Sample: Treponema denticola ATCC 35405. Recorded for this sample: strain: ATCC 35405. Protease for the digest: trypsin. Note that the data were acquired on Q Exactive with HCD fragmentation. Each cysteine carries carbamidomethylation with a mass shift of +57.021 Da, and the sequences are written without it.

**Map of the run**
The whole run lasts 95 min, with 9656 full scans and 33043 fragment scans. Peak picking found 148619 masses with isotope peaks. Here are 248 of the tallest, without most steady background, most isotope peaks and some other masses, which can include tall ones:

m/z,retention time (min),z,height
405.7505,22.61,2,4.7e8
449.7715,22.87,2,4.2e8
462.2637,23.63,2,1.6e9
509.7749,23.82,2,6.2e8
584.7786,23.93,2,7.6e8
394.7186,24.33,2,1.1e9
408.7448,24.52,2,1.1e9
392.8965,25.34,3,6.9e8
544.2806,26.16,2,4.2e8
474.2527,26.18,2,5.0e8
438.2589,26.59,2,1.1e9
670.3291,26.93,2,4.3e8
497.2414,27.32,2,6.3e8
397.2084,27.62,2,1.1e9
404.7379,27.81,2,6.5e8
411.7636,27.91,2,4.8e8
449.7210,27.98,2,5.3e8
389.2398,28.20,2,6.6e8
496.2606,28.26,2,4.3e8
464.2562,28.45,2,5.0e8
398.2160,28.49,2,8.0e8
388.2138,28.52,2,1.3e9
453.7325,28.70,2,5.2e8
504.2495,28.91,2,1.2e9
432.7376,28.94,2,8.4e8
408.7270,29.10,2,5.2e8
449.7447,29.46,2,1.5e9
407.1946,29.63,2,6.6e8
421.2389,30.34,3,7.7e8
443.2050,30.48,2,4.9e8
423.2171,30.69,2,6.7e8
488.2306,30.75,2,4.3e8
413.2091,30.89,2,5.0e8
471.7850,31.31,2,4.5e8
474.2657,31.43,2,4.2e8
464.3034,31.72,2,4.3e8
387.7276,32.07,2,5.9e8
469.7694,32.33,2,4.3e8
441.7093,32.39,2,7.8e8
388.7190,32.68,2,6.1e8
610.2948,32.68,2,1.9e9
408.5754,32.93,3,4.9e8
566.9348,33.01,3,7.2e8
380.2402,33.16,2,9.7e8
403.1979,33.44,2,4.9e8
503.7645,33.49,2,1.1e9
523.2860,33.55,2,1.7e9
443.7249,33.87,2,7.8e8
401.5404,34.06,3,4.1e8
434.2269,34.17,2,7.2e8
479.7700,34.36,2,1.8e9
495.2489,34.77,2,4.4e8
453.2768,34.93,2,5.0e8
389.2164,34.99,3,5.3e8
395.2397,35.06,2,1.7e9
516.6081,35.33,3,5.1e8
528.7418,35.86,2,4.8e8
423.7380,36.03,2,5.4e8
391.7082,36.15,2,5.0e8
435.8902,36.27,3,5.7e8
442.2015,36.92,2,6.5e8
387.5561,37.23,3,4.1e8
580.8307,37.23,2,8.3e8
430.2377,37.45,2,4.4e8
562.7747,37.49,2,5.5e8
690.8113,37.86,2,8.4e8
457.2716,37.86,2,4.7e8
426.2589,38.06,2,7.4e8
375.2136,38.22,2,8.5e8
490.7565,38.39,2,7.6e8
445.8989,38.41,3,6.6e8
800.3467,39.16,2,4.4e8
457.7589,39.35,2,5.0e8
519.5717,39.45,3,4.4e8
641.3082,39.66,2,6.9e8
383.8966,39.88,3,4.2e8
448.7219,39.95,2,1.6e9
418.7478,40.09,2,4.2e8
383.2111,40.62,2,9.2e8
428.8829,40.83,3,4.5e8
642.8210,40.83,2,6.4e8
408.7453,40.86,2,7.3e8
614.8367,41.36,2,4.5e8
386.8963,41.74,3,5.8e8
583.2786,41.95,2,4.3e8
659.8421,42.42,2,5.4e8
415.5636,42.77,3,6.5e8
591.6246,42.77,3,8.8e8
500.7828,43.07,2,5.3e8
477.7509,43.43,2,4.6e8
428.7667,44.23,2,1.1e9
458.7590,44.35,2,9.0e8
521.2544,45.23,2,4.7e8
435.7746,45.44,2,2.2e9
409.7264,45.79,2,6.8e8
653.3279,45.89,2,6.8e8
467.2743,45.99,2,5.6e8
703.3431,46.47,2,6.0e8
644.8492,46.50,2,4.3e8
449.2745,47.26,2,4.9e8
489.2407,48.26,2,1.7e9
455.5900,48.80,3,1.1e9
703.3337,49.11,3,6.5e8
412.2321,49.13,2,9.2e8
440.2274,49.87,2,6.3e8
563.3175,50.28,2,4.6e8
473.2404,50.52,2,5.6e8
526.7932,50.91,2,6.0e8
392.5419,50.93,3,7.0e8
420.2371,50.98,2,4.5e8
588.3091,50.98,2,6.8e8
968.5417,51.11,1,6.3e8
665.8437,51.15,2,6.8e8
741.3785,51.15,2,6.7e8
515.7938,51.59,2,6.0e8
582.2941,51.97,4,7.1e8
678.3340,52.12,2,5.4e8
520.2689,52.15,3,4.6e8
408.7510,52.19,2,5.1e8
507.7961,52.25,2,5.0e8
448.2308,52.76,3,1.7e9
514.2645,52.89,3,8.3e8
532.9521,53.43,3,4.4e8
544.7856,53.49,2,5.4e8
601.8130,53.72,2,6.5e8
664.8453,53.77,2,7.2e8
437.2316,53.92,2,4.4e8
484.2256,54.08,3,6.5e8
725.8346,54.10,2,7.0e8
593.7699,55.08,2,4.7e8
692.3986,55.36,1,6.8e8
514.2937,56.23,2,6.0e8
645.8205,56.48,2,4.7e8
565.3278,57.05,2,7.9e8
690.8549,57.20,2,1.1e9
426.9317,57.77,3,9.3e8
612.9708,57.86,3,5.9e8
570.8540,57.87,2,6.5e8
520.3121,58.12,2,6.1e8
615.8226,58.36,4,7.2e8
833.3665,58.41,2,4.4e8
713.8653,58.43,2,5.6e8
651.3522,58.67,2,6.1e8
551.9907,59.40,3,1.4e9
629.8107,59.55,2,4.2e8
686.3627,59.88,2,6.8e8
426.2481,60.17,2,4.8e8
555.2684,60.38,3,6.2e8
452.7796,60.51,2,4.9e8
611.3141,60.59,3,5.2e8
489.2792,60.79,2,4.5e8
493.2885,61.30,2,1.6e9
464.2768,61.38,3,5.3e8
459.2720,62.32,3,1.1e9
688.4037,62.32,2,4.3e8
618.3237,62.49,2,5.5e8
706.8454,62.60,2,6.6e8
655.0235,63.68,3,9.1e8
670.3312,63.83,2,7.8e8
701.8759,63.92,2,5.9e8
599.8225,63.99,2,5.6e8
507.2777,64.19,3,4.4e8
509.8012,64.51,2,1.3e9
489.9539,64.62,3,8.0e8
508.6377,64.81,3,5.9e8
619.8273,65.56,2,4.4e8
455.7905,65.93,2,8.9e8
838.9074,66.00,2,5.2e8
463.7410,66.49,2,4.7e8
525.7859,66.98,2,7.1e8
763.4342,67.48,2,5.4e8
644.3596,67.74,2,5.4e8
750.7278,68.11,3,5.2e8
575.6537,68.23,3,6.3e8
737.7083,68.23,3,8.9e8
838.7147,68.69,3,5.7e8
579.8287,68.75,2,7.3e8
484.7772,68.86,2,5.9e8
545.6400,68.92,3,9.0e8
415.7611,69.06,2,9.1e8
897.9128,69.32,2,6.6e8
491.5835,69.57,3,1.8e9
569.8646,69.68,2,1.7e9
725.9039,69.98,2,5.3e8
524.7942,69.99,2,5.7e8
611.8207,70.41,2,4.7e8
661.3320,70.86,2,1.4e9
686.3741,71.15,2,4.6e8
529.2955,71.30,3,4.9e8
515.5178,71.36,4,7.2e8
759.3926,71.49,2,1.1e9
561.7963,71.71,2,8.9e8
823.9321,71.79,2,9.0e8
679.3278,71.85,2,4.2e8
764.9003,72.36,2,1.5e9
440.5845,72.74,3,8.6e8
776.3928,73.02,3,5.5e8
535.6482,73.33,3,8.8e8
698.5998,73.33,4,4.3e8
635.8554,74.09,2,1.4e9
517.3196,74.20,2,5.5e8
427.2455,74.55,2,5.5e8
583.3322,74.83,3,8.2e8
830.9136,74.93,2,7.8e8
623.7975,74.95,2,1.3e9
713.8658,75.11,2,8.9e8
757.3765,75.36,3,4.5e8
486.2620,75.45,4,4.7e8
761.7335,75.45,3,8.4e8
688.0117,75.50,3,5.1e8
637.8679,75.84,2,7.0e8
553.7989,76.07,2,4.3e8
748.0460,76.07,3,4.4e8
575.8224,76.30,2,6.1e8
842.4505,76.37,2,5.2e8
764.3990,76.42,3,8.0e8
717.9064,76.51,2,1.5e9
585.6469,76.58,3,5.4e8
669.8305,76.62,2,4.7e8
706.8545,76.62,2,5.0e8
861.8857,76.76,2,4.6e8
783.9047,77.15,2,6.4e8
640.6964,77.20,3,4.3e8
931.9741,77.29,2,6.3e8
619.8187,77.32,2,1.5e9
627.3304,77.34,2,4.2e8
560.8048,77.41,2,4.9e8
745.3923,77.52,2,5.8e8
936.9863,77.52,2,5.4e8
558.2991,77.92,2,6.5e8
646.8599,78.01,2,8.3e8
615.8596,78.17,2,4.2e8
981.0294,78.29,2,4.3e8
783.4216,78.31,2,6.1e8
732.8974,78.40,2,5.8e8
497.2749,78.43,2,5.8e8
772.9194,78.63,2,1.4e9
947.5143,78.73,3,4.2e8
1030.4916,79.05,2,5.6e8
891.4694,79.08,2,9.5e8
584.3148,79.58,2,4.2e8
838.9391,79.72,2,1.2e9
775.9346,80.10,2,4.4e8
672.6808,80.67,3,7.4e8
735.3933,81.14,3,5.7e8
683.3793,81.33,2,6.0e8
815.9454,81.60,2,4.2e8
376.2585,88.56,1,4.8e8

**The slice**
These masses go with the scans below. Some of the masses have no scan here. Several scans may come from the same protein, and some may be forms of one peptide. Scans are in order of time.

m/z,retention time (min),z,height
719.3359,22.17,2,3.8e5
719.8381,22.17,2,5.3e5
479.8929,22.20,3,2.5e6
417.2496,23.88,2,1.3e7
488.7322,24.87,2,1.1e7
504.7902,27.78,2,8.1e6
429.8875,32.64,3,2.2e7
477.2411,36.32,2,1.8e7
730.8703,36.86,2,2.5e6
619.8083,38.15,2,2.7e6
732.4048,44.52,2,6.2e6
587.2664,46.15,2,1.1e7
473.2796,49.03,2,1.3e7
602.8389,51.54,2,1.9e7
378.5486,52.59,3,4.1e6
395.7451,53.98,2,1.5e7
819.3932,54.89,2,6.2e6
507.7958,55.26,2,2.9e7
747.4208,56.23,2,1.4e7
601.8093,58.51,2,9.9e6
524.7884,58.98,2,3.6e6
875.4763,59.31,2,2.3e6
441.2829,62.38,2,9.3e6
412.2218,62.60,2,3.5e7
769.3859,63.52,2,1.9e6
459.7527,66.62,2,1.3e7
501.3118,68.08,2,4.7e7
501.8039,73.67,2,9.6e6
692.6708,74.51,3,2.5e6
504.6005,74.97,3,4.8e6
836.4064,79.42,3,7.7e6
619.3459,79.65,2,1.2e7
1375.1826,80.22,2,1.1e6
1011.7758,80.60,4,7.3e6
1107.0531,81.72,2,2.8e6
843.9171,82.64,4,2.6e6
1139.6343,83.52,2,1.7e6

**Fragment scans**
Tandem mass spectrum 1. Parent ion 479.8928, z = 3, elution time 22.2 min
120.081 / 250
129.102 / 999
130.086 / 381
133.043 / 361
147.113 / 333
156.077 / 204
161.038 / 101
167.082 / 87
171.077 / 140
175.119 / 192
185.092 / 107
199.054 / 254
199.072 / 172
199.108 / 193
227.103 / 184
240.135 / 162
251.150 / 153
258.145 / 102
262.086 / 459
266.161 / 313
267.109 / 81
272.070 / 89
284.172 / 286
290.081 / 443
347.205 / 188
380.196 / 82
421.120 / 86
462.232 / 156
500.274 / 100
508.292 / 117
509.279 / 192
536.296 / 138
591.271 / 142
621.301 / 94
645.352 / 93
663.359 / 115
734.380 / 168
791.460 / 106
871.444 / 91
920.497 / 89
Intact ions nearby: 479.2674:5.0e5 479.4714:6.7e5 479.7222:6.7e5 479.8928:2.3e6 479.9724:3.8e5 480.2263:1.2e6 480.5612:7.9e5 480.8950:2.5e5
Labelled peaks: y1 = 147.113, y2 = 284.172, y5 = 663.359, y6 = 791.460, y7 = 920.497, y8²⁺ = 509.279, b2 = 290.081, b3 = 421.120, y1-H2O = 129.102, y1-NH3 = 130.086, y2-H2O = 266.161, y5-H2O = 645.352, y8-H2O²⁺ = 500.274, b2-H2O = 272.070, a1 = 133.043, a2 = 262.086, int EHI = 380.196, int KEHI = 508.292, int PEKEH = 621.301, int PEKEHI = 734.380
Matches:
1) CEMPEKEHIHK - very strong, 99%

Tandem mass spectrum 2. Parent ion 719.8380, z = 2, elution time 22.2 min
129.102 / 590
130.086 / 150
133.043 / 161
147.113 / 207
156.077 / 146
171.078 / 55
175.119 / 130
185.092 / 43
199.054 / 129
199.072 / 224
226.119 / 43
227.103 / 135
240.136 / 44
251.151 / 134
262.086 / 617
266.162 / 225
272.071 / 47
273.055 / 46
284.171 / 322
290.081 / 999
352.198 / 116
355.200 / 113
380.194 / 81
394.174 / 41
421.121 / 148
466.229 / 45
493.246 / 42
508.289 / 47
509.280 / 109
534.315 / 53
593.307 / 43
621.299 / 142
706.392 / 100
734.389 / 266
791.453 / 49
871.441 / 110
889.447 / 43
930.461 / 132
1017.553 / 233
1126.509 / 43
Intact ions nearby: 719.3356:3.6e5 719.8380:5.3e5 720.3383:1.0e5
Labelled peaks: y1 = 147.113, y2 = 284.171, y4 = 534.315, y6 = 791.453, y8 = 1017.553, y8²⁺ = 509.280, b2 = 290.081, b3 = 421.121, y1-H2O = 129.102, y1-NH3 = 130.086, y2-H2O = 266.162, b2-H2O = 272.071, a1 = 133.043, a2 = 262.086, int PE = 227.103, int HI = 251.151, int PEK = 355.200, int EHI = 380.194, int KEHI = 508.289, int PEKEH = 621.299, int PEKEHI = 734.389
Matches:
1) CEMPEKEHIHK selected as M+1 - very strong, 99%

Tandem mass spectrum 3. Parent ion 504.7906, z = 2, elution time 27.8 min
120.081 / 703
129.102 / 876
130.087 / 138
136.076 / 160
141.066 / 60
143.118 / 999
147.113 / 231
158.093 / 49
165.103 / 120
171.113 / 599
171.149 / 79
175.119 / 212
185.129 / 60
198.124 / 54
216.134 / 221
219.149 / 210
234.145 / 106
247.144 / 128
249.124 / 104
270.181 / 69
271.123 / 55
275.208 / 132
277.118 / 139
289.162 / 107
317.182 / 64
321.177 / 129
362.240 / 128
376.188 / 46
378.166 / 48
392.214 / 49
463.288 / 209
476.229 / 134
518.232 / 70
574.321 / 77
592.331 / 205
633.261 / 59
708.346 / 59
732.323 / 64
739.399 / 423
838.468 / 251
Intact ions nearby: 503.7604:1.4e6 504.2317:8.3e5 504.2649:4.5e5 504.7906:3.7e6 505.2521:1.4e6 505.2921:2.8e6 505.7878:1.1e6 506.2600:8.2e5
Labelled peaks: y1 = 147.113, y2 = 275.208, y3 = 362.240, y4 = 463.288, y5 = 592.331, y6 = 739.399, y7 = 838.468, b2 = 171.113, b3 = 270.181, y1-H2O = 129.102, y1-NH3 = 130.087, y5-H2O = 574.321, a2 = 143.118, int SK-H2O = 198.124, int SK = 216.134, int VF-CO = 219.149, int VF = 247.144, int FE-CO = 249.124, int FE = 277.118, int TSK = 317.182, int VFE = 376.188, int FET = 378.166, imm(F) = 120.081
Matches:
1) AVVFETSKK - very strong, 99%

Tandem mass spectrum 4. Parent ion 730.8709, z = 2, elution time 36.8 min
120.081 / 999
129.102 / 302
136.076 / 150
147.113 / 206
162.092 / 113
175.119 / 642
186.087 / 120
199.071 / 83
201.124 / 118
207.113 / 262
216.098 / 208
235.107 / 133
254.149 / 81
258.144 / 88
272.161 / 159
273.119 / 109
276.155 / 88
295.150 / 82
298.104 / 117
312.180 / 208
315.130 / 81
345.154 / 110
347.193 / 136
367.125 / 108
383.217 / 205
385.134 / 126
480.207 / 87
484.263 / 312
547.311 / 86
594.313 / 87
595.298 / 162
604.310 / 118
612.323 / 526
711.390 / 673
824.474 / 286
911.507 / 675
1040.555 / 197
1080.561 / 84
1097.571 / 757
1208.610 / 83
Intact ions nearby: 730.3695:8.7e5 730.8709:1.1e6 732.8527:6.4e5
Labelled peaks: y1 = 175.119, y2 = 312.180, y3 = 383.217, y4 = 484.263, y5 = 612.323, y6 = 711.390, y7 = 824.474, y8 = 911.507, y9 = 1040.555, y10 = 1097.571, b2 = 235.107, y2-NH3 = 295.150, y5-H2O = 594.313, y5-NH3 = 595.298, y6-H2O²⁺ = 347.193, y11-NH3 = 1208.610, y11-H2O²⁺ = 604.310, b3-H2O = 345.154, a2 = 207.113, int QG = 186.087, int SL = 201.124, int SQ = 216.098, int SQG = 273.119, int QGE = 315.130, imm(F) = 120.081
Matches:
1) FSQGESLVQTAHR selected as M+1 - very strong, 99%

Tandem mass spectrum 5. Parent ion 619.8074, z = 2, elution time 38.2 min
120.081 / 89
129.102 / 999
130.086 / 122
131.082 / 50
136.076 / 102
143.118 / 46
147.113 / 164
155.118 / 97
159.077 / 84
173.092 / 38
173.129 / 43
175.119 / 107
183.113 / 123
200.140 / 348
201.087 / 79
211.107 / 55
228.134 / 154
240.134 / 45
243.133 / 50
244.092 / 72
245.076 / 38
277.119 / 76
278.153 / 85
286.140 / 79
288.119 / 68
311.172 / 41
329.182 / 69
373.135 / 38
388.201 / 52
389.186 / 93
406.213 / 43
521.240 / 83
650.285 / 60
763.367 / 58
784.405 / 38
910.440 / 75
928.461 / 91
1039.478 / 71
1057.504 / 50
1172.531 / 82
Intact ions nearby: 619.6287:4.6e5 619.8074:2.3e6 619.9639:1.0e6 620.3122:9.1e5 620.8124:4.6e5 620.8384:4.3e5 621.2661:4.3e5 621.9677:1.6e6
Labelled peaks: y1 = 147.113, y2 = 278.153, y3 = 406.213, y4 = 521.240, y5 = 650.285, y6 = 763.367, y7 = 910.440, y8 = 1039.478, b2 = 200.140, b3 = 329.182, y1-H2O = 129.102, y1-NH3 = 130.086, y3-H2O = 388.201, y3-NH3 = 389.186, b2-NH3 = 183.113, b3-H2O = 311.172, int EDQ = 373.135, imm(F) = 120.081
Matches:
1) AKEFLEDQMK - very strong, 99%
Probably mixed in: NLSAEAVDEGSGSHQSLR [z=3] - y1 = 175.119, b2 = 228.134, y7 = 784.405, y9 = 928.461, y10 = 1057.504, y11 = 1172.531

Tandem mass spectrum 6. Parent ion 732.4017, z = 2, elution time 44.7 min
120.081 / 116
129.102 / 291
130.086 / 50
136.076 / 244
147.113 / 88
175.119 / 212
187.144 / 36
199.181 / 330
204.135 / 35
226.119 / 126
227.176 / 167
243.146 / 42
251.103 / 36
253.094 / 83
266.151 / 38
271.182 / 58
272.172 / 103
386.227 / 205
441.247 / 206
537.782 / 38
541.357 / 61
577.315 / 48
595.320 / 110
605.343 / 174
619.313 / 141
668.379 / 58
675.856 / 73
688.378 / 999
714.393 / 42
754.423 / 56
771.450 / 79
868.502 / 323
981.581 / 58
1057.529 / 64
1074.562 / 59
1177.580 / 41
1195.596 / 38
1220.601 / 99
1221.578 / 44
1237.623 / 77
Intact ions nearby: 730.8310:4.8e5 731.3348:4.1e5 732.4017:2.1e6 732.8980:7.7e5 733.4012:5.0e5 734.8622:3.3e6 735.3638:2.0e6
Labelled peaks: y1 = 175.119, y2 = 272.172, y4 = 541.357, y6 = 771.450, y6²⁺ = 386.227, y9 = 1074.562, y9²⁺ = 537.782, y10 = 1237.623, y10²⁺ = 619.313, y11²⁺ = 675.856, b2 = 227.176, y6-NH3 = 754.423, y9-NH3 = 1057.529, y10-NH3 = 1220.601, a2 = 199.181, imm(Y) = 136.076
Matches:
1) IIYSTDTELRPR - strong, 90%

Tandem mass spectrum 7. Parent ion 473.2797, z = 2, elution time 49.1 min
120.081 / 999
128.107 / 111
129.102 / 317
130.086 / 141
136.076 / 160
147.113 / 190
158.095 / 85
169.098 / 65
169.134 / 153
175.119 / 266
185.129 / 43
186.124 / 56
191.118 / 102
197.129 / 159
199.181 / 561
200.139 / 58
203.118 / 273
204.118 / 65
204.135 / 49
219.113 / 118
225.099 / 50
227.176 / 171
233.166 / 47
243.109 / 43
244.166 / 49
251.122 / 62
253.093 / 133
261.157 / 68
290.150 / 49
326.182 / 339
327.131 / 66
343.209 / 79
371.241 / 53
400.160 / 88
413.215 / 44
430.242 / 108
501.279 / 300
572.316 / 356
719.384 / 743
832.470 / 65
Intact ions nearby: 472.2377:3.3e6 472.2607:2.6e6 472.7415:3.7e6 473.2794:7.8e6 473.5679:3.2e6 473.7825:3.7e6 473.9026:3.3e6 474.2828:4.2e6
Labelled peaks: y1 = 175.119, y3 = 343.209, y4 = 430.242, y5 = 501.279, y6 = 572.316, y7 = 719.384, y8 = 832.470, b2 = 227.176, y1-NH3 = 158.095, y3-NH3 = 326.182, y4-NH3 = 413.215, a2 = 199.181, int PA = 169.098, int FA-CO = 191.118, int FA = 219.113, int FAA = 290.150, imm(F) = 120.081
Matches:
1) IIFAASPAR - very strong, 99%

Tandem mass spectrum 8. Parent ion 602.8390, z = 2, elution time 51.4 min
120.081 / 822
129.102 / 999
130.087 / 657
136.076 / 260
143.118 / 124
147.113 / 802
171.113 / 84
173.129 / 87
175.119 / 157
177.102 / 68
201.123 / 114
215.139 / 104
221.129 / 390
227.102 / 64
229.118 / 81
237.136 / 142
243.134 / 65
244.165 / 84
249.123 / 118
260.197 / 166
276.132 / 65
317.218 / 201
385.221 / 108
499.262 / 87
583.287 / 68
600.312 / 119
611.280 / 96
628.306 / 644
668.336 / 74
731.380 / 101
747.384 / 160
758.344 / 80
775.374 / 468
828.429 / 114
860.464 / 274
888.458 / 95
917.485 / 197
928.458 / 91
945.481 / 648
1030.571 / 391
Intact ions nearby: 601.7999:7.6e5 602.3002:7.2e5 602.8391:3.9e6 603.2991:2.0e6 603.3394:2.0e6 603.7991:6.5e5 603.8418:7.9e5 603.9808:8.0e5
Labelled peaks: y1 = 147.113, y2 = 260.197, y3 = 317.218, b3 = 385.221, b4 = 499.262, b5 = 628.306, b6 = 775.374, b7 = 888.458, b8 = 945.481, y1-H2O = 129.102, y1-NH3 = 130.087, b5-NH3 = 611.280, b6-NH3 = 758.344, b8-NH3 = 928.458, a5 = 600.312, a6 = 747.384, a7 = 860.464, a8 = 917.485, int LG-CO = 143.118, int LG = 171.113, int VE-CO = 201.123, int VE = 229.118, imm(F) = 120.081
Matches:
1) RVENEFLGLK - very strong, 99%

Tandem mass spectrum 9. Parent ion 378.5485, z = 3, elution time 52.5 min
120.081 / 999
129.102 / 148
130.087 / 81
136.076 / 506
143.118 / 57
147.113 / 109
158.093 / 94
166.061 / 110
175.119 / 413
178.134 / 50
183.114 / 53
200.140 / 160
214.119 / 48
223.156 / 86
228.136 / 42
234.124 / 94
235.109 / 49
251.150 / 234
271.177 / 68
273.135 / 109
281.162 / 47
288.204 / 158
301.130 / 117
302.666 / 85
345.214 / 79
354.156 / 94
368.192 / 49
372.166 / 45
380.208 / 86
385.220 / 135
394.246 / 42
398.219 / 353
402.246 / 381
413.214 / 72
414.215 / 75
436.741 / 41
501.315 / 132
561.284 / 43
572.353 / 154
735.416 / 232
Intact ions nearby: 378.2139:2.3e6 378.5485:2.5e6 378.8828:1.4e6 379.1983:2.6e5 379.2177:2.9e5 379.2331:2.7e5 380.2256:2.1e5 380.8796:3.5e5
Labelled peaks: y1 = 175.119, y2 = 288.204, y3 = 402.246, y4 = 501.315, y5 = 572.353, y6 = 735.416, y7²⁺ = 436.741, b3 = 398.219, b4 = 561.284, y1-NH3 = 158.093, y2-NH3 = 271.177, y3-NH3 = 385.220, b3-H2O = 380.208, b7-H2O²⁺ = 414.215, int NI-CO = 200.140, int VN = 214.119, int LH-CO = 223.156, int NI = 228.136, int YA = 235.109, int LH = 251.150, int HY-CO = 273.135, int HY = 301.130, int HYA = 372.166, imm(F) = 120.081, imm(Y) = 136.076
Matches:
1) FLHYAVNIR selected as M+1 - very strong, 99%

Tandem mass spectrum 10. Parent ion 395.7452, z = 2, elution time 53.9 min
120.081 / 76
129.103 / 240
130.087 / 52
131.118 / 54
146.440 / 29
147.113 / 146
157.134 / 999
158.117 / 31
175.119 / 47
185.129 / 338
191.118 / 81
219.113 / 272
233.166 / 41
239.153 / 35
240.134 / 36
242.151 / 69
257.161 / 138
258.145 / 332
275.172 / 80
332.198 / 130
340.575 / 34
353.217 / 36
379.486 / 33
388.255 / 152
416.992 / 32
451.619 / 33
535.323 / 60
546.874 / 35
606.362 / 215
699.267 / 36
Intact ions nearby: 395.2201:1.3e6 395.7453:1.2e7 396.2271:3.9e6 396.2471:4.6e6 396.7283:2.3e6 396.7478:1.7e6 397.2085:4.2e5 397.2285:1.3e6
Labelled peaks: y1 = 147.113, y2 = 275.172, y3 = 388.255, y4 = 535.323, y5 = 606.362, b2 = 185.129, y1-H2O = 129.103, y1-NH3 = 130.087, y2-H2O = 257.161, y2-NH3 = 258.145, a2 = 157.134, int AF-CO = 191.118, int AF = 219.113, int LQ = 242.151, int LAF = 332.198, imm(F) = 120.081
Matches:
1) ALAFLQK - very strong, 98%

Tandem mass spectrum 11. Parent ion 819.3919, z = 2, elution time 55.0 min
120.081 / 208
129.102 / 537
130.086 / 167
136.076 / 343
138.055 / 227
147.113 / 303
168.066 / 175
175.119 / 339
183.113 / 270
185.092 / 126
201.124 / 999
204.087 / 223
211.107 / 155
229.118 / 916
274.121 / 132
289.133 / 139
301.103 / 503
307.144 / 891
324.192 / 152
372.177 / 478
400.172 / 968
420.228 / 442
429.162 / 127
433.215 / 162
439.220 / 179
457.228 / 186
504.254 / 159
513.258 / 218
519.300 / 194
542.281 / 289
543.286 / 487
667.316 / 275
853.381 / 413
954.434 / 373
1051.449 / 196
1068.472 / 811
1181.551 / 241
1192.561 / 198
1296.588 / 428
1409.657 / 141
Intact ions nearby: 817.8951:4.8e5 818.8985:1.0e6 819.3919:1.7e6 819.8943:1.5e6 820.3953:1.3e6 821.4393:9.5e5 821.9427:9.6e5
Labelled peaks: y1 = 175.119, y4 = 433.215, y5 = 504.254, y6 = 667.316, y8 = 853.381, y9 = 954.434, y10 = 1068.472, y11 = 1181.551, y12 = 1296.588, y13 = 1409.657, b2 = 229.118, b4 = 457.228, y10-NH3 = 1051.449, b2-H2O = 211.107, b3-H2O = 324.192, b4-H2O = 439.220, a2 = 201.124, imm(Y) = 136.076
Matches:
1) EVIDINTGEYASGNR - very strong, 99%

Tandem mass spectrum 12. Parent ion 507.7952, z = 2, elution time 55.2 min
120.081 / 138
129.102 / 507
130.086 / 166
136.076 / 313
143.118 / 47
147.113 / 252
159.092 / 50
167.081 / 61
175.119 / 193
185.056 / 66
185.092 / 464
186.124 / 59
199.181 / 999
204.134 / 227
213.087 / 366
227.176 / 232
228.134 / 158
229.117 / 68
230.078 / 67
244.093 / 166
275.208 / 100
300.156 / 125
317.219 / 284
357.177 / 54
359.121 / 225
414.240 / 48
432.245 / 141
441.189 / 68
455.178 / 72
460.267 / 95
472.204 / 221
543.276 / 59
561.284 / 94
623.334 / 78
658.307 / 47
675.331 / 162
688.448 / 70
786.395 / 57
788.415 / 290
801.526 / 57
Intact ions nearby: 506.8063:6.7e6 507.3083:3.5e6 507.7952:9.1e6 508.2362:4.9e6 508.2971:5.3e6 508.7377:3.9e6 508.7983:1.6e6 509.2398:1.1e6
Labelled peaks: y1 = 147.113, y2 = 204.134, y3 = 317.219, y4 = 432.245, y5 = 561.284, y6 = 675.331, y7 = 788.415, b2 = 227.176, y1-H2O = 129.102, y1-NH3 = 130.086, y2-H2O = 186.124, y5-H2O = 543.276, y6-NH3 = 658.307, a2 = 199.181, int LN = 228.134, int DL = 229.117, int NE = 244.093, int LNE = 357.177, int NED = 359.121, int LNED = 472.204
Matches:
1) LILNEDLGK - very strong, 99%

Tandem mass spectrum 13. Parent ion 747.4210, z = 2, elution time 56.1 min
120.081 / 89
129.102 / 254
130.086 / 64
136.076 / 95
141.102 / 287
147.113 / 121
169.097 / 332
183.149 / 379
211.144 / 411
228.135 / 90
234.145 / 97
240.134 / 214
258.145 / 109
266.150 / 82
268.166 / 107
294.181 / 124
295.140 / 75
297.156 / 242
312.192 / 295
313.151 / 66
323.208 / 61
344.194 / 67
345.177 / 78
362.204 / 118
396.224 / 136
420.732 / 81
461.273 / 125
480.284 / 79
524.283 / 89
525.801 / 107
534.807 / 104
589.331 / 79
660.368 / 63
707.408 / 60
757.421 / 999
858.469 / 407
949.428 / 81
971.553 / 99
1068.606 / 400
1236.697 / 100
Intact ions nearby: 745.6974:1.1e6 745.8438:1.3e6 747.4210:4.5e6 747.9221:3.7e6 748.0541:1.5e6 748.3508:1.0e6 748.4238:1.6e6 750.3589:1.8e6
Labelled peaks: y1 = 147.113, y2 = 234.145, y3 = 362.204, y4 = 461.273, y5 = 589.331, y6 = 660.368, y7 = 757.421, y8 = 858.469, y9 = 971.553, y10 = 1068.606, y10²⁺ = 534.807, y12 = 1236.697, b3 = 258.145, y1-H2O = 129.102, y1-NH3 = 130.086, y3-H2O = 344.194, y3-NH3 = 345.177, y8-H2O²⁺ = 420.732, y10-H2O²⁺ = 525.801, b3-H2O = 240.134, int PA-CO = 141.102, int PA = 169.097, int LP-CO = 183.149, int LP = 211.144, int QV = 228.135, int PAP = 266.150, int PLT-H2O = 294.181, int PAQ = 297.156, int PLT = 312.192, int PAQV = 396.224, int PAPLT = 480.284, int PAQVQ = 524.283
Matches:
1) GSLPAPLTPAQVQSK - very strong, 99%

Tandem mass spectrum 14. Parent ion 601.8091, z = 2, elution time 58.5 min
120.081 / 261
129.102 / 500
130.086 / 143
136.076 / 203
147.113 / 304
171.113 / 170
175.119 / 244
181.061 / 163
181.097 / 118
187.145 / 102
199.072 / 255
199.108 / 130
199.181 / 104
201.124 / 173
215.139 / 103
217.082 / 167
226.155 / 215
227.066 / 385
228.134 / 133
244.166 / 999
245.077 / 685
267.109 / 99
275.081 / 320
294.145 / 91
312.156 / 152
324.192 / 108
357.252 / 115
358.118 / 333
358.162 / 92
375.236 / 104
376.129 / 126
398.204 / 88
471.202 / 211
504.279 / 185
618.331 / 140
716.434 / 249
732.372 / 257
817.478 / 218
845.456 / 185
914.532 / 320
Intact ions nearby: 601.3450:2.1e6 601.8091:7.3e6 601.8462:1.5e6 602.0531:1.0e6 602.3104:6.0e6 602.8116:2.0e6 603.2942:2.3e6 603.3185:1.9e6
Labelled peaks: y1 = 147.113, y2 = 244.166, y3 = 357.252, y5 = 618.331, y6 = 732.372, y7 = 845.456, b2 = 245.077, b3 = 358.162, y1-H2O = 129.102, y1-NH3 = 130.086, y2-H2O = 226.155, b2-H2O = 227.066, a2 = 217.082, int NCT-H2O = 358.118, int NCT = 376.129
Matches:
1) EDILNCTLPK - very strong, 99%

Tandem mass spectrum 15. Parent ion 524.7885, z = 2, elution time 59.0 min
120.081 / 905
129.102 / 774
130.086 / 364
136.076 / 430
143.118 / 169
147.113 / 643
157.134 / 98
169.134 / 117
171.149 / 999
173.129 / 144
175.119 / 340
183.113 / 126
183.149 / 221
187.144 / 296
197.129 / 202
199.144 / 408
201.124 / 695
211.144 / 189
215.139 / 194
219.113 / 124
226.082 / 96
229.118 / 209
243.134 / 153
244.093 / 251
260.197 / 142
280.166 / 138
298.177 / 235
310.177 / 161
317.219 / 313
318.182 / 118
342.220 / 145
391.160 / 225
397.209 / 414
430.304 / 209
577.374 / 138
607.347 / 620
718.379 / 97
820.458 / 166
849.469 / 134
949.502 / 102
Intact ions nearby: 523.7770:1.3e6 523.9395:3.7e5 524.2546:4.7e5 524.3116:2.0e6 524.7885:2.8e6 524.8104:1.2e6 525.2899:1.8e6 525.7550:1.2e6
Relative to scan 8, this peptide measures about 156.10 Da lighter. Recurring here: scan 8's y1, y2 and y3. Shifted by that mass: scan 8's b3 to 229.118 (b2 here).
Labelled peaks: y1 = 147.113, y2 = 260.197, y3 = 317.219, y4 = 430.304, y5 = 577.374, y7 = 820.458, y8 = 949.502, b2 = 229.118, y1-H2O = 129.102, y1-NH3 = 130.086, a2 = 201.124, int FLG = 318.182, int NEF = 391.160, imm(F) = 120.081
Matches:
1) VENEFLGLK - very strong, 99%

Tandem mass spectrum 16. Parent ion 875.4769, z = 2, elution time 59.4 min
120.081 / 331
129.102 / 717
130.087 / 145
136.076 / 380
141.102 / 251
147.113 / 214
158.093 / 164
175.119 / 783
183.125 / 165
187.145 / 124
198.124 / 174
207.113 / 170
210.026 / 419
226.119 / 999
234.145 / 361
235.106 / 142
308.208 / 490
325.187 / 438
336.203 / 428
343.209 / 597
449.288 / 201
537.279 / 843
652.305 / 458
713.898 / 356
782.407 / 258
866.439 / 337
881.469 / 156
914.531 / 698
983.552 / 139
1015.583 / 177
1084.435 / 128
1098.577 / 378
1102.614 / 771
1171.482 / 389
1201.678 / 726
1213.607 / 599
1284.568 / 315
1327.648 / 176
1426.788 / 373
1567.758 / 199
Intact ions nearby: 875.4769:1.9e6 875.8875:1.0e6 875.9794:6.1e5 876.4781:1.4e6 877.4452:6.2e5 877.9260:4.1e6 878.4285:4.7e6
Labelled peaks: none made
Matches: unidentified

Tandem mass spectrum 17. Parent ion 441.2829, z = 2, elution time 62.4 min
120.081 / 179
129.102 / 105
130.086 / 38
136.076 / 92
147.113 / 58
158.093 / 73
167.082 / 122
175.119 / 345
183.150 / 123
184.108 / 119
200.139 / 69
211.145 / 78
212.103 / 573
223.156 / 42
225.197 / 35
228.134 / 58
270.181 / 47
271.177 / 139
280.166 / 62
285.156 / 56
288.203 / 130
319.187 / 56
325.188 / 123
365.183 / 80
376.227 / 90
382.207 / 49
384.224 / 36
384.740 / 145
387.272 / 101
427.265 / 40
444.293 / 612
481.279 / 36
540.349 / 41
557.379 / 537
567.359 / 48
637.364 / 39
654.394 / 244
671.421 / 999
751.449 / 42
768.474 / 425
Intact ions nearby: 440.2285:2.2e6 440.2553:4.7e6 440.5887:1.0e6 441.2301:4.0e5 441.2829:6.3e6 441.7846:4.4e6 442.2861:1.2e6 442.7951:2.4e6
Labelled peaks: y1 = 175.119, y2 = 288.203, y3 = 387.272, y4 = 444.293, y5 = 557.379, y6 = 671.421, y7 = 768.474, y7²⁺ = 384.740, b2 = 211.145, b3 = 325.188, y1-NH3 = 158.093, y2-NH3 = 271.177, y4-NH3 = 427.265, y5-NH3 = 540.349, y6-NH3 = 654.394, y7-NH3 = 751.449, y7-NH3²⁺ = 376.227, a2 = 183.150, int PN-CO = 184.108, int NL-CO = 200.139, int PN = 212.103, int NL = 228.134, int LGV = 270.181, int NLG = 285.156, int PNLG = 382.207, int NLGV = 384.224, int PNLGV = 481.279
Matches:
1) IPNLGVLR - very strong, 99%

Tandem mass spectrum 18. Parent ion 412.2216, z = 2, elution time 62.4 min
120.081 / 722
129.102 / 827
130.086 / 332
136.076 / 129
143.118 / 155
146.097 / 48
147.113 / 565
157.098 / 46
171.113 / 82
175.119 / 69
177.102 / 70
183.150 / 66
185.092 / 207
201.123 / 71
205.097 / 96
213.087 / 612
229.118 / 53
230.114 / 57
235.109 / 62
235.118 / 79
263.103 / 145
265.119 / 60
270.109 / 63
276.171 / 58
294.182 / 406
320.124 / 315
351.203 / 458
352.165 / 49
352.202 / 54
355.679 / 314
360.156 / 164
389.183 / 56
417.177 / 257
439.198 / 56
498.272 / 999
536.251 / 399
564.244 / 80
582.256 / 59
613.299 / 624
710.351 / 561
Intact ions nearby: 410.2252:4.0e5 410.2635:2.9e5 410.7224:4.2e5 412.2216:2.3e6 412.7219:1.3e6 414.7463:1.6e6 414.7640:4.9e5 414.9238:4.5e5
Labelled peaks: y1 = 147.113, y2 = 294.182, y3 = 351.203, y4 = 498.272, y5 = 613.299, y6 = 710.351, y6²⁺ = 355.679, y1-H2O = 129.102, y1-NH3 = 130.086, y2-H2O = 276.171, a2 = 183.150, int FG-CO = 177.102, int PD-CO = 185.092, int FG = 205.097, int PD = 213.087, int DF-CO = 235.109, int DF = 263.103, int DFG = 320.124, int FGF = 352.165, int PDF = 360.156, int PDFG = 417.177, int PDFGF = 564.244, imm(F) = 120.081
Matches:
1) IPDFGFK - very strong, 98%

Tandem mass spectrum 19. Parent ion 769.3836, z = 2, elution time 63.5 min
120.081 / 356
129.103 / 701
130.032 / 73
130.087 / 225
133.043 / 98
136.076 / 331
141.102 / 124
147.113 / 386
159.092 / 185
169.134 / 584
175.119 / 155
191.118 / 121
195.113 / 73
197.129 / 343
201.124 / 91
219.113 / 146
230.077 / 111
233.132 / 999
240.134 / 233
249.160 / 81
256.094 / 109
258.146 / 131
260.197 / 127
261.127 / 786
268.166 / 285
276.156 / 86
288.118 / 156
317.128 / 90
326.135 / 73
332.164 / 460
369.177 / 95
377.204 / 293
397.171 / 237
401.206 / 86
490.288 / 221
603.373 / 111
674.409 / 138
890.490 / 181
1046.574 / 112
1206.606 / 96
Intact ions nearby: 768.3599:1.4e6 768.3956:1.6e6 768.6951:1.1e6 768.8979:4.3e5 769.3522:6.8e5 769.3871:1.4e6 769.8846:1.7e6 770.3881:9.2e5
Labelled peaks: y1 = 147.113, y2 = 276.156, y3 = 377.204, y4 = 490.288, y5 = 603.373, y6 = 674.409, y8 = 890.490, y10 = 1046.574, y11 = 1206.606, b2 = 261.127, b3 = 332.164, y1-H2O = 129.103, y1-NH3 = 130.087, y2-H2O = 258.146, b2-CH4SO = 197.129, b3-CH4SO = 268.166, a2 = 233.132, int SEA = 288.118, int CGV = 317.128, int SEAL = 401.206, imm(C(cam)) = 133.043
Matches:
1) M[Oxidation]LACGVSEALLTEK - very strong, 99%

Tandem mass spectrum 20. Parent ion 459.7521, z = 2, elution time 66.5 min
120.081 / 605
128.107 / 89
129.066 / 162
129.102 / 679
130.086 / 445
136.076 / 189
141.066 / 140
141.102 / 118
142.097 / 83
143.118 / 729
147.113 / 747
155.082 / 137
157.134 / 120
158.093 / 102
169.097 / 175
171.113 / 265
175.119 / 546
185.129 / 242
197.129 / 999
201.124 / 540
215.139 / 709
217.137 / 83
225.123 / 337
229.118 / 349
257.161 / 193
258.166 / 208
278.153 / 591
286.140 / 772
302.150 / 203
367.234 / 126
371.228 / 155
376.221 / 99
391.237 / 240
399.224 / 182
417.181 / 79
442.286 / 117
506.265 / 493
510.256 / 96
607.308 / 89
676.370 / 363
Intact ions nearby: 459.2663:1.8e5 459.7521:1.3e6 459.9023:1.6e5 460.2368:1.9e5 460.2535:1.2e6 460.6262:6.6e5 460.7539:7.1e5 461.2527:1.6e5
Labelled peaks: y1 = 147.113, y2 = 278.153, y3 = 391.237, y4 = 506.265, y6 = 676.370, y1-H2O = 129.102, y1-NH3 = 130.086, b2-H2O = 225.123, b5-H2O = 510.256, a2 = 215.139, int GID = 286.140, int LGID = 399.224
Matches:
1) ELGIDLMK - very strong, 99%

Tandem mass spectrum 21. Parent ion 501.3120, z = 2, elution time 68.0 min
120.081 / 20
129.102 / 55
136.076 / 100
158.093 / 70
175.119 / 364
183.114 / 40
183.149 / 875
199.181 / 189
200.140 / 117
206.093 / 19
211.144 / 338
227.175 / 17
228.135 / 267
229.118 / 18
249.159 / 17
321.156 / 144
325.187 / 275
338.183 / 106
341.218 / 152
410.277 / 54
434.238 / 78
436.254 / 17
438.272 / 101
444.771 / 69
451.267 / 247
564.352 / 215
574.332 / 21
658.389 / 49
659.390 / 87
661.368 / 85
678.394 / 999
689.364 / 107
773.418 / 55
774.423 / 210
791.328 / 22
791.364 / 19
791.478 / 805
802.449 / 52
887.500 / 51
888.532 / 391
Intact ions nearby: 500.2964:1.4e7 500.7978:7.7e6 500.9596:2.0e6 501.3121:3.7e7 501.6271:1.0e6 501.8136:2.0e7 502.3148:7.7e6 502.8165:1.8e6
Labelled peaks: y1 = 175.119, y2 = 338.183, y3 = 451.267, y4 = 564.352, y5 = 678.394, y6 = 791.478, y7 = 888.532, y7²⁺ = 444.771, b2 = 211.144, b4 = 438.272, y1-NH3 = 158.093, y2-NH3 = 321.156, y3-NH3 = 434.238, y5-NH3 = 661.368, y7-NH3²⁺ = 436.254, a2 = 183.149, a4 = 410.277, int II-CO = 199.181, int LN-CO = 200.140, int II = 227.175, int LN = 228.135, int PLN = 325.187, int LNI = 341.218, imm(Y) = 136.076
Matches:
1) IPLNIIYR - very strong, 99%

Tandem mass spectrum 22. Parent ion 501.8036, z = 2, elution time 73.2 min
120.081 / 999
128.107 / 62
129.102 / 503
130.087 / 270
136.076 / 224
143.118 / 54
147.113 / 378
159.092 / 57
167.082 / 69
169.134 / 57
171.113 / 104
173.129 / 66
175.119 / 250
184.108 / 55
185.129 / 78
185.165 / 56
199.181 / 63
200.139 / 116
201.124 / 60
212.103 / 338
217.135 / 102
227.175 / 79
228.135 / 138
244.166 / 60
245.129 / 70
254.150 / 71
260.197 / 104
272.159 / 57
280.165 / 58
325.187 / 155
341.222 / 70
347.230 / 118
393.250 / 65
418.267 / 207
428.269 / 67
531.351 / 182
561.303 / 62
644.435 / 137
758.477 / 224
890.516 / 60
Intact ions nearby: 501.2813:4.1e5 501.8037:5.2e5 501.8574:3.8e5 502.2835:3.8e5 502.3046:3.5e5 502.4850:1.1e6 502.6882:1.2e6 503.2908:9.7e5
Labelled peaks: y1 = 147.113, y2 = 260.197, y3 = 347.230, y4 = 418.267, y5 = 531.351, y6 = 644.435, y7 = 758.477, y8²⁺ = 428.269, b2 = 245.129, y1-H2O = 129.102, y1-NH3 = 130.087, y4-NH3²⁺ = 201.124, a2 = 217.135, int PN-CO = 184.108, int IA = 185.129, int II-CO = 199.181, int NI-CO = 200.139, int PN = 212.103, int II = 227.175, int NI = 228.135, int IAS-H2O = 254.150, int IAS = 272.159, int PNI = 325.187, int NII = 341.222, imm(F) = 120.081
Matches:
1) FPNIIASIK - very strong, 99%

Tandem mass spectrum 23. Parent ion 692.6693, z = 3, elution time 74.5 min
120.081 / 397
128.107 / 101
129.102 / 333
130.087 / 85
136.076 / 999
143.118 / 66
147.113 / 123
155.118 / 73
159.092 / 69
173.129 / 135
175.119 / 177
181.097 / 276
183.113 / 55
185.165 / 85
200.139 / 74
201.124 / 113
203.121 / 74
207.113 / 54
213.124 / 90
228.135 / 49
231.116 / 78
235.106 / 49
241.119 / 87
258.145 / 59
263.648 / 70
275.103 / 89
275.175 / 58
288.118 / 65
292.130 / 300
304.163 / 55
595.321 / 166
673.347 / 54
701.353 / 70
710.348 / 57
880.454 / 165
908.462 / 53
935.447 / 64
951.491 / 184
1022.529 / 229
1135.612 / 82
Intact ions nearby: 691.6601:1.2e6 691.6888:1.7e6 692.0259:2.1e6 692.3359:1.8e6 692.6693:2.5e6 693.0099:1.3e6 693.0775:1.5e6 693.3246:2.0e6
Labelled peaks: y1 = 175.119, y2 = 304.163, y4 = 595.321, y5 = 710.348, y7 = 880.454, y8 = 951.491, y9 = 1022.529, y10 = 1135.612, b2 = 292.130, b2-NH3 = 275.103, int QV-CO = 200.139, int VM-CO = 203.121, int QV = 228.135, int VM = 231.116, int KE = 258.145, int ATD = 288.118, imm(Y) = 136.076
Matches:
1) YQVMATDMLAAGLDYKER selected as M+1 - very strong, 99%

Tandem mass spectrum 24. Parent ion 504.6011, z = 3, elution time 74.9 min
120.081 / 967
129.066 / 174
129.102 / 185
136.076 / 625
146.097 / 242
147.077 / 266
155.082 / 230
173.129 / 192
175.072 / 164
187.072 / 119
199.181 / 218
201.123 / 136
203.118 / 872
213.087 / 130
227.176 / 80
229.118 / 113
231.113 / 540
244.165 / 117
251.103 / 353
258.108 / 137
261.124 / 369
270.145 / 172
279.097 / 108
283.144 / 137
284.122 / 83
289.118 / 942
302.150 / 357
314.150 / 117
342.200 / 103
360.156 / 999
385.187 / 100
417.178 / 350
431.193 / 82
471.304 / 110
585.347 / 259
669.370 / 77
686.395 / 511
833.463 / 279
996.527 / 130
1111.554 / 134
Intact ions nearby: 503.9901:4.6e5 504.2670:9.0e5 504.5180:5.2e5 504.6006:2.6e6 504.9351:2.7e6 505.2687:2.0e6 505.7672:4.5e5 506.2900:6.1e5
Labelled peaks: y2 = 244.165, y4 = 471.304, y5 = 585.347, y6 = 686.395, y7 = 833.463, y8 = 996.527, y9 = 1111.554, y11²⁺ = 669.370, b2 = 175.072, y1-H2O = 129.102, b3-H2O = 270.145, a2 = 147.077, imm(F) = 120.081, imm(Y) = 136.076
Matches:
1) SSLLDYFTNARPK - very strong, 99%

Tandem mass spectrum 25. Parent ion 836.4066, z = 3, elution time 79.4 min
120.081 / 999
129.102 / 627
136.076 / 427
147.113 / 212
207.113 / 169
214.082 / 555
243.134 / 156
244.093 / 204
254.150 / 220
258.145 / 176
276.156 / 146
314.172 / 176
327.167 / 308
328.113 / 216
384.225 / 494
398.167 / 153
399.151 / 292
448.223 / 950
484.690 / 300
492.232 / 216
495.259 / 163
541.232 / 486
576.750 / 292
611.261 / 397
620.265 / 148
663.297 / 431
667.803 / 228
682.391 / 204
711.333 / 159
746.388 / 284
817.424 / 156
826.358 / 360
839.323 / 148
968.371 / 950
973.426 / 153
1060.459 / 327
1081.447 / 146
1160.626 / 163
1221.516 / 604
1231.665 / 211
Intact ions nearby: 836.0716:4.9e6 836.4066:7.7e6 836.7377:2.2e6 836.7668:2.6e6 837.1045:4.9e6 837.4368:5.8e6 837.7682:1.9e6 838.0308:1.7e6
Labelled peaks: y1 = 147.113, y2 = 276.156, y4 = 492.232, y6 = 663.297, y7 = 826.358, y8 = 973.426, y9 = 1060.459, y12²⁺ = 711.333, b2 = 244.093, y1-H2O = 129.102, y2-H2O = 258.145, b3-NH3 = 328.113, b4-H2O = 398.167, b4-NH3 = 399.151, int ALE = 314.172, int FISF = 495.259, imm(F) = 120.081, imm(Y) = 136.076
Matches:
1) QDTALEALKDTFISFYGNSEEK selected as M+1 - strong, 90%

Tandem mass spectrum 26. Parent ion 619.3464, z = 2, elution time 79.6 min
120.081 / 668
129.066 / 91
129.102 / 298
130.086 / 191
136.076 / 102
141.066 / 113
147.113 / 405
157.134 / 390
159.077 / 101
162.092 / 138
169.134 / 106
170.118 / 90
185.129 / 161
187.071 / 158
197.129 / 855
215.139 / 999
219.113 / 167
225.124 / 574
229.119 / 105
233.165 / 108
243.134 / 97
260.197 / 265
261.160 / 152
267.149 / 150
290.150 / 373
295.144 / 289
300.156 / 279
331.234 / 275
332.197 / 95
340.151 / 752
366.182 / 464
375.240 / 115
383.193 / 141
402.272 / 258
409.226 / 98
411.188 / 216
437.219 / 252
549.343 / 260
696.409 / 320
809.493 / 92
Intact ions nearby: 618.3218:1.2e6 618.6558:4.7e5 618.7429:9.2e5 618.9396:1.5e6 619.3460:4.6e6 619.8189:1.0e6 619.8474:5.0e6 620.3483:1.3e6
Labelled peaks: y1 = 147.113, y2 = 260.197, y3 = 331.234, y4 = 402.272, y5 = 549.343, y6 = 696.409, y7 = 809.493, b2 = 243.134, y1-H2O = 129.102, y1-NH3 = 130.086, b2-H2O = 225.124, b3-H2O = 340.151, b4-H2O = 411.188, a2 = 215.139, int AL-CO = 157.134, int DA-CO = 159.077, int AL = 185.129, int DA = 187.071, int FA = 219.113, int LD = 229.119, int LF-CO = 233.165, int LF = 261.160, int FF-CO = 267.149, int FAA = 290.150, int FF = 295.144, int LDA = 300.156, int ALF = 332.197, int FFA = 366.182, int FFAA = 437.219, imm(F) = 120.081
Matches:
1) ELDALFFAAIK - very strong, 99%

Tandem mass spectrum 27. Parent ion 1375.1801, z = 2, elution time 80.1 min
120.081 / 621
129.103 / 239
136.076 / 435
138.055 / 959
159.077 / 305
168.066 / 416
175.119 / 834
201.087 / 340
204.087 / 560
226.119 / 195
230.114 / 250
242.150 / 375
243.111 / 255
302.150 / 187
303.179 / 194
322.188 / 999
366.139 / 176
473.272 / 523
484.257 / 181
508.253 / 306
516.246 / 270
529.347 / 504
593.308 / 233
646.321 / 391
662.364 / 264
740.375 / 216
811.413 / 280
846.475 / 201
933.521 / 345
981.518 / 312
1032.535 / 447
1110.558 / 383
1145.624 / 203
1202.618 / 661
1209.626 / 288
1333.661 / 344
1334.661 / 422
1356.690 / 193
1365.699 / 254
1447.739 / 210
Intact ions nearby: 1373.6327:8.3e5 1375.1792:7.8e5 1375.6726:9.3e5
Labelled peaks: y1 = 175.119, y6 = 662.364, y9 = 933.521, y12 = 1202.618, y13 = 1333.661, b2 = 201.087, int PFG = 302.150, int PFGVD = 516.246, imm(F) = 120.081, y13 isotope = 1334.661
Matches:
1) AELQPFGVDCALIMPGDVATPFTAAR selected as M+2 - weak, 50%
2) AELQ[Deamidated]PFGVDCALIMPGDVATPFTAAR selected as M+1 - very weak, 10%

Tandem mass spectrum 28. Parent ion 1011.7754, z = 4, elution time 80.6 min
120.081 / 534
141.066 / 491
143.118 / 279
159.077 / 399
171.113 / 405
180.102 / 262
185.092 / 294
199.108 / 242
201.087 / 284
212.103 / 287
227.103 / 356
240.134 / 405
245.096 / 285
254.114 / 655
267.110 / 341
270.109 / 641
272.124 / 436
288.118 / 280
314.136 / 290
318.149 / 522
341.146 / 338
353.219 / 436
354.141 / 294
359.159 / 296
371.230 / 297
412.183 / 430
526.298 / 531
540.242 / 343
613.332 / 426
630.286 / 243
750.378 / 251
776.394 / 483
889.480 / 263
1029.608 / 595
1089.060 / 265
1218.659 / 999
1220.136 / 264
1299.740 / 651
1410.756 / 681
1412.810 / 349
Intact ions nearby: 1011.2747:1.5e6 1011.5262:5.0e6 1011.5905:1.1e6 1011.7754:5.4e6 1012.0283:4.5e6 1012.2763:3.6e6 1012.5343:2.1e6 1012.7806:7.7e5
Labelled peaks: none made
Matches: no peptide assigned

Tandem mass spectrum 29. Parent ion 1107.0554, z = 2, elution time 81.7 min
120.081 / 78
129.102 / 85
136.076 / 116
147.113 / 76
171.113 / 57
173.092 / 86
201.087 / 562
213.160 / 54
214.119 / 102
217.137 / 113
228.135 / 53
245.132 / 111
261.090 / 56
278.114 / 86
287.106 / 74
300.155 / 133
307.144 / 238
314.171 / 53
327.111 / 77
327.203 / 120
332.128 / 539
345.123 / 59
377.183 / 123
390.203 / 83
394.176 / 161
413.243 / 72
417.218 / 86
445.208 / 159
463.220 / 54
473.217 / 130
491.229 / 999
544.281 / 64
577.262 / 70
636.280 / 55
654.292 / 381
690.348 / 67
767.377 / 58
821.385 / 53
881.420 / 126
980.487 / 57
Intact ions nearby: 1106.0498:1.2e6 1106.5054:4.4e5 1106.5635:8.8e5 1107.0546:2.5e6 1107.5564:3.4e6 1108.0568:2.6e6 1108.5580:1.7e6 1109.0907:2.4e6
Labelled peaks: y1 = 147.113, y2 = 307.144, y3 = 394.176, y4 = 491.229, y5 = 654.292, y6 = 767.377, y7 = 881.420, y8 = 980.487, b2 = 201.087, b3 = 332.128, b4 = 445.208, b5 = 544.281, b7 = 821.385, y1-H2O = 129.102, y4-H2O = 473.217, y5-H2O = 636.280, a2 = 173.092, a4 = 417.218, int LV = 213.160, int VN = 214.119, int ML-CO = 217.137, int NI = 228.135, int ML = 245.132, int EM = 261.090, int NY = 278.114, int VEA = 300.155, int EAL = 314.171, int PSC-H2O = 327.111, int LVN = 327.203, int PSC = 345.123, int VNY = 377.183, int VEAL = 413.243, int YVEA = 463.220, imm(Y) = 136.076
Matches:
1) AEMLVNYVEALVNIYPSCK - very strong, 99%

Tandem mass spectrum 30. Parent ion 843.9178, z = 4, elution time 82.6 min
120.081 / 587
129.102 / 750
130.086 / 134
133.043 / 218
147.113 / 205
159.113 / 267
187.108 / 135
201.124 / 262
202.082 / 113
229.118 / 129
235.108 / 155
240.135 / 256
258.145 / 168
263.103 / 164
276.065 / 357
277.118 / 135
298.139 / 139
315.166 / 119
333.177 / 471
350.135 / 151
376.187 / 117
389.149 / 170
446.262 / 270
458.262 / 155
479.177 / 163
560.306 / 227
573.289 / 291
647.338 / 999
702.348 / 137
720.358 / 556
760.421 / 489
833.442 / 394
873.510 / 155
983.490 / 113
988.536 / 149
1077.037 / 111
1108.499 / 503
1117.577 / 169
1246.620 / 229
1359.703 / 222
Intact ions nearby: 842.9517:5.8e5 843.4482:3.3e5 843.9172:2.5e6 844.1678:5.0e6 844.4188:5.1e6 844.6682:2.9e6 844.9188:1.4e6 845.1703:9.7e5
Labelled peaks: y1 = 147.113, y3 = 333.177, y4 = 446.262, y5 = 560.306, y6 = 647.338, y7 = 760.421, y8 = 873.510, y9 = 988.536, y10 = 1117.577, y11 = 1246.620, y12 = 1359.703, y17²⁺ = 983.490, b4 = 458.262, b5 = 573.289, b6 = 720.358, b7 = 833.442, b9 = 1108.499, y1-H2O = 129.102, y1-NH3 = 130.086, y2-H2O = 258.145, y3-H2O = 315.166, b6-H2O = 702.348, int SV-CO = 159.113, int SV = 187.108, int LS = 201.124, int SN = 202.082, int DI = 229.118, int DF-CO = 235.108, int DF = 263.103, int CD = 276.065, int FE = 277.118, int SDF = 350.135, int IDF = 376.187, int LCD = 389.149, int SDFE = 479.177, imm(F) = 120.081, imm(C(cam)) = 133.043
Matches:
1) KTDIDFLCDLSVSDFEKLEEDLISNLGEK - very strong, 99%

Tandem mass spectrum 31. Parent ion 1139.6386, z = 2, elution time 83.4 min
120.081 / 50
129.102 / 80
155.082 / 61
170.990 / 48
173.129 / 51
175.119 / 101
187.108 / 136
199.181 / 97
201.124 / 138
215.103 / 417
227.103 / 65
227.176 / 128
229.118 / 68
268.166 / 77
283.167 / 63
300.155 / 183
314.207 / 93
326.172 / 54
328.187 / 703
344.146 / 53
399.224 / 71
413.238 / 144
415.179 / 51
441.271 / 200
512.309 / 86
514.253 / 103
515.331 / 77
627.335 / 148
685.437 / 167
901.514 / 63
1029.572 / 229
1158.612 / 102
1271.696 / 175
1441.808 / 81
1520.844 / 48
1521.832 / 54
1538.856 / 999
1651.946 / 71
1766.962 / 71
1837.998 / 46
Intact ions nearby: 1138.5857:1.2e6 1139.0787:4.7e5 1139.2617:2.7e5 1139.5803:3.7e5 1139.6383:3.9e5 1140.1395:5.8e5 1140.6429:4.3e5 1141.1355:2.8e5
Labelled peaks: y1 = 175.119, y5 = 515.331, y7 = 685.437, y9 = 901.514, y11 = 1029.572, y12 = 1158.612, y13 = 1271.696, y15 = 1441.808, y16 = 1538.856, y17 = 1651.946, y18 = 1766.962, y19 = 1837.998, b2 = 215.103, b3 = 328.187, b4 = 441.271, b5 = 512.309, b6 = 627.335, y16-H2O = 1520.844, y16-NH3 = 1521.832, a2 = 187.108, int PG = 155.082, int II-CO = 199.181, int DI-CO = 201.124, int II = 227.176, int DI = 229.118, int IPG = 268.166, int IAD = 300.155, int DIP = 326.172, int IIAD = 413.238
Matches:
1) DVIIADIPGILEGASEGIGLGIR - very strong, 99%

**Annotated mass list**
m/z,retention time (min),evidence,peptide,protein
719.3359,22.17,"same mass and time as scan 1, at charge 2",CEMPEKEHIHK,DUF4261 domain-containing protein (Q73Q90)
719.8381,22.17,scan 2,CEMPEKEHIHK selected as M+1,DUF4261 domain-containing protein (Q73Q90)
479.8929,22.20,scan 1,CEMPEKEHIHK,DUF4261 domain-containing protein (Q73Q90)
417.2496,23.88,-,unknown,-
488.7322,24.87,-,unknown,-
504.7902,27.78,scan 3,AVVFETSKK,DUF4261 domain-containing protein (Q73Q90)
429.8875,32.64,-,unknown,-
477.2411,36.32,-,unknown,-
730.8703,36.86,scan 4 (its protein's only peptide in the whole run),FSQGESLVQTAHR selected as M+1,Phosphoglycerate mutase family protein (Q73JH0) (rests on one peptide)
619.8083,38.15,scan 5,AKEFLEDQMK,Metallo-beta-lactamase family protein (Q73MG7)
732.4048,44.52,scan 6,IIYSTDTELRPR,Metallo-beta-lactamase family protein (Q73MG7)
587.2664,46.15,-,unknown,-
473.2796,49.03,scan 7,IIFAASPAR,galK
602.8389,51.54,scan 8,RVENEFLGLK,galK
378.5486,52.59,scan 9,FLHYAVNIR selected as M+1,DUF4261 domain-containing protein (Q73Q90)
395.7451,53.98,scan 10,ALAFLQK,galK
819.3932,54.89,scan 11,EVIDINTGEYASGNR,DUF4261 domain-containing protein (Q73Q90)
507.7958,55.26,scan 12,LILNEDLGK,Uncharacterized protein (Q73ML9)
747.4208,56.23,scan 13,GSLPAPLTPAQVQSK,Metallo-beta-lactamase family protein (Q73MG7)
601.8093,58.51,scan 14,EDILNCTLPK,DUF4261 domain-containing protein (Q73Q90)
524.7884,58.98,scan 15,VENEFLGLK,galK
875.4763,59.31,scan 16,unknown,-
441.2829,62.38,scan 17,IPNLGVLR,obg
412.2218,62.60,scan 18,IPDFGFK,Uncharacterized protein (Q73ML9)
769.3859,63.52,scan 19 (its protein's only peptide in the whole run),M[Oxidation]LACGVSEALLTEK,Phosphoglycerate mutase family protein (Q73JH0) (rests on one peptide)
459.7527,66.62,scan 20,ELGIDLMK,Metallo-beta-lactamase family protein (Q73MG7)
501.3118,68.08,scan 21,IPLNIIYR,Uncharacterized protein (Q73ML9)
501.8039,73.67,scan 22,FPNIIASIK,Uncharacterized protein (Q73ML9)
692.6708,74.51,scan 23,YQVMATDMLAAGLDYKER selected as M+1,DUF4261 domain-containing protein (Q73Q90)
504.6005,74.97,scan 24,SSLLDYFTNARPK,obg
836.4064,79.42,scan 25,QDTALEALKDTFISFYGNSEEK selected as M+1,galK
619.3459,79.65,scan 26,ELDALFFAAIK,galK
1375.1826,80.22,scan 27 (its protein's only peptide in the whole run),AELQPFGVDCALIMPGDVATPFTAAR selected as M+2 (only a guess),"Oxidoreductase, short chain dehydrogenase/reductase family (Q73PW1), if the peptide is right (rests on one peptide)"
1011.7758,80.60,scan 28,unknown,-
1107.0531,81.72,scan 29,AEMLVNYVEALVNIYPSCK,DUF4261 domain-containing protein (Q73Q90)
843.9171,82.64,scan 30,KTDIDFLCDLSVSDFEKLEEDLISNLGEK,galK
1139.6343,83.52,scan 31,DVIIADIPGILEGASEGIGLGIR,obg

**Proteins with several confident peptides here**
- Scans 1, 2, 3, 9, 11, 14, 23 and 29: 7 peptides of DUF4261 domain-containing protein (TDE_0553, Q73Q90). These scans cover residues 38-48, 125-170, 175-184, 188-196 and 285-299 of its 299 residues.
- Scans 4 and 19: 2 peptides of Phosphoglycerate mutase family protein (TDE_2605, Q73JH0). These scans cover residues 17-30 and 112-124 of its 180 residues.
- Scans 5, 6, 13 and 20: 4 peptides of Metallo-beta-lactamase family protein (TDE_1541, Q73MG7). These scans cover residues 10-24, 85-92, 139-148 and 208-219 of its 320 residues.
- Scans 7, 8, 10, 15, 25, 26 and 30: 7 peptides of Galactokinase (galK, Q73KK6). These scans cover residues 5-35, 167-176, 241-276 and 327-337 of its 399 residues.
- Scans 12, 18, 21 and 22: 4 peptides of Uncharacterized protein (TDE_1489, Q73ML9). These scans cover residues 42-57, 159-167 and 204-211 of its 280 residues.
- Scans 17, 24 and 31: 3 peptides of GTPase Obg (obg, Q73LW4). These scans cover residues 175-187, 197-204 and 210-232 of its 382 residues.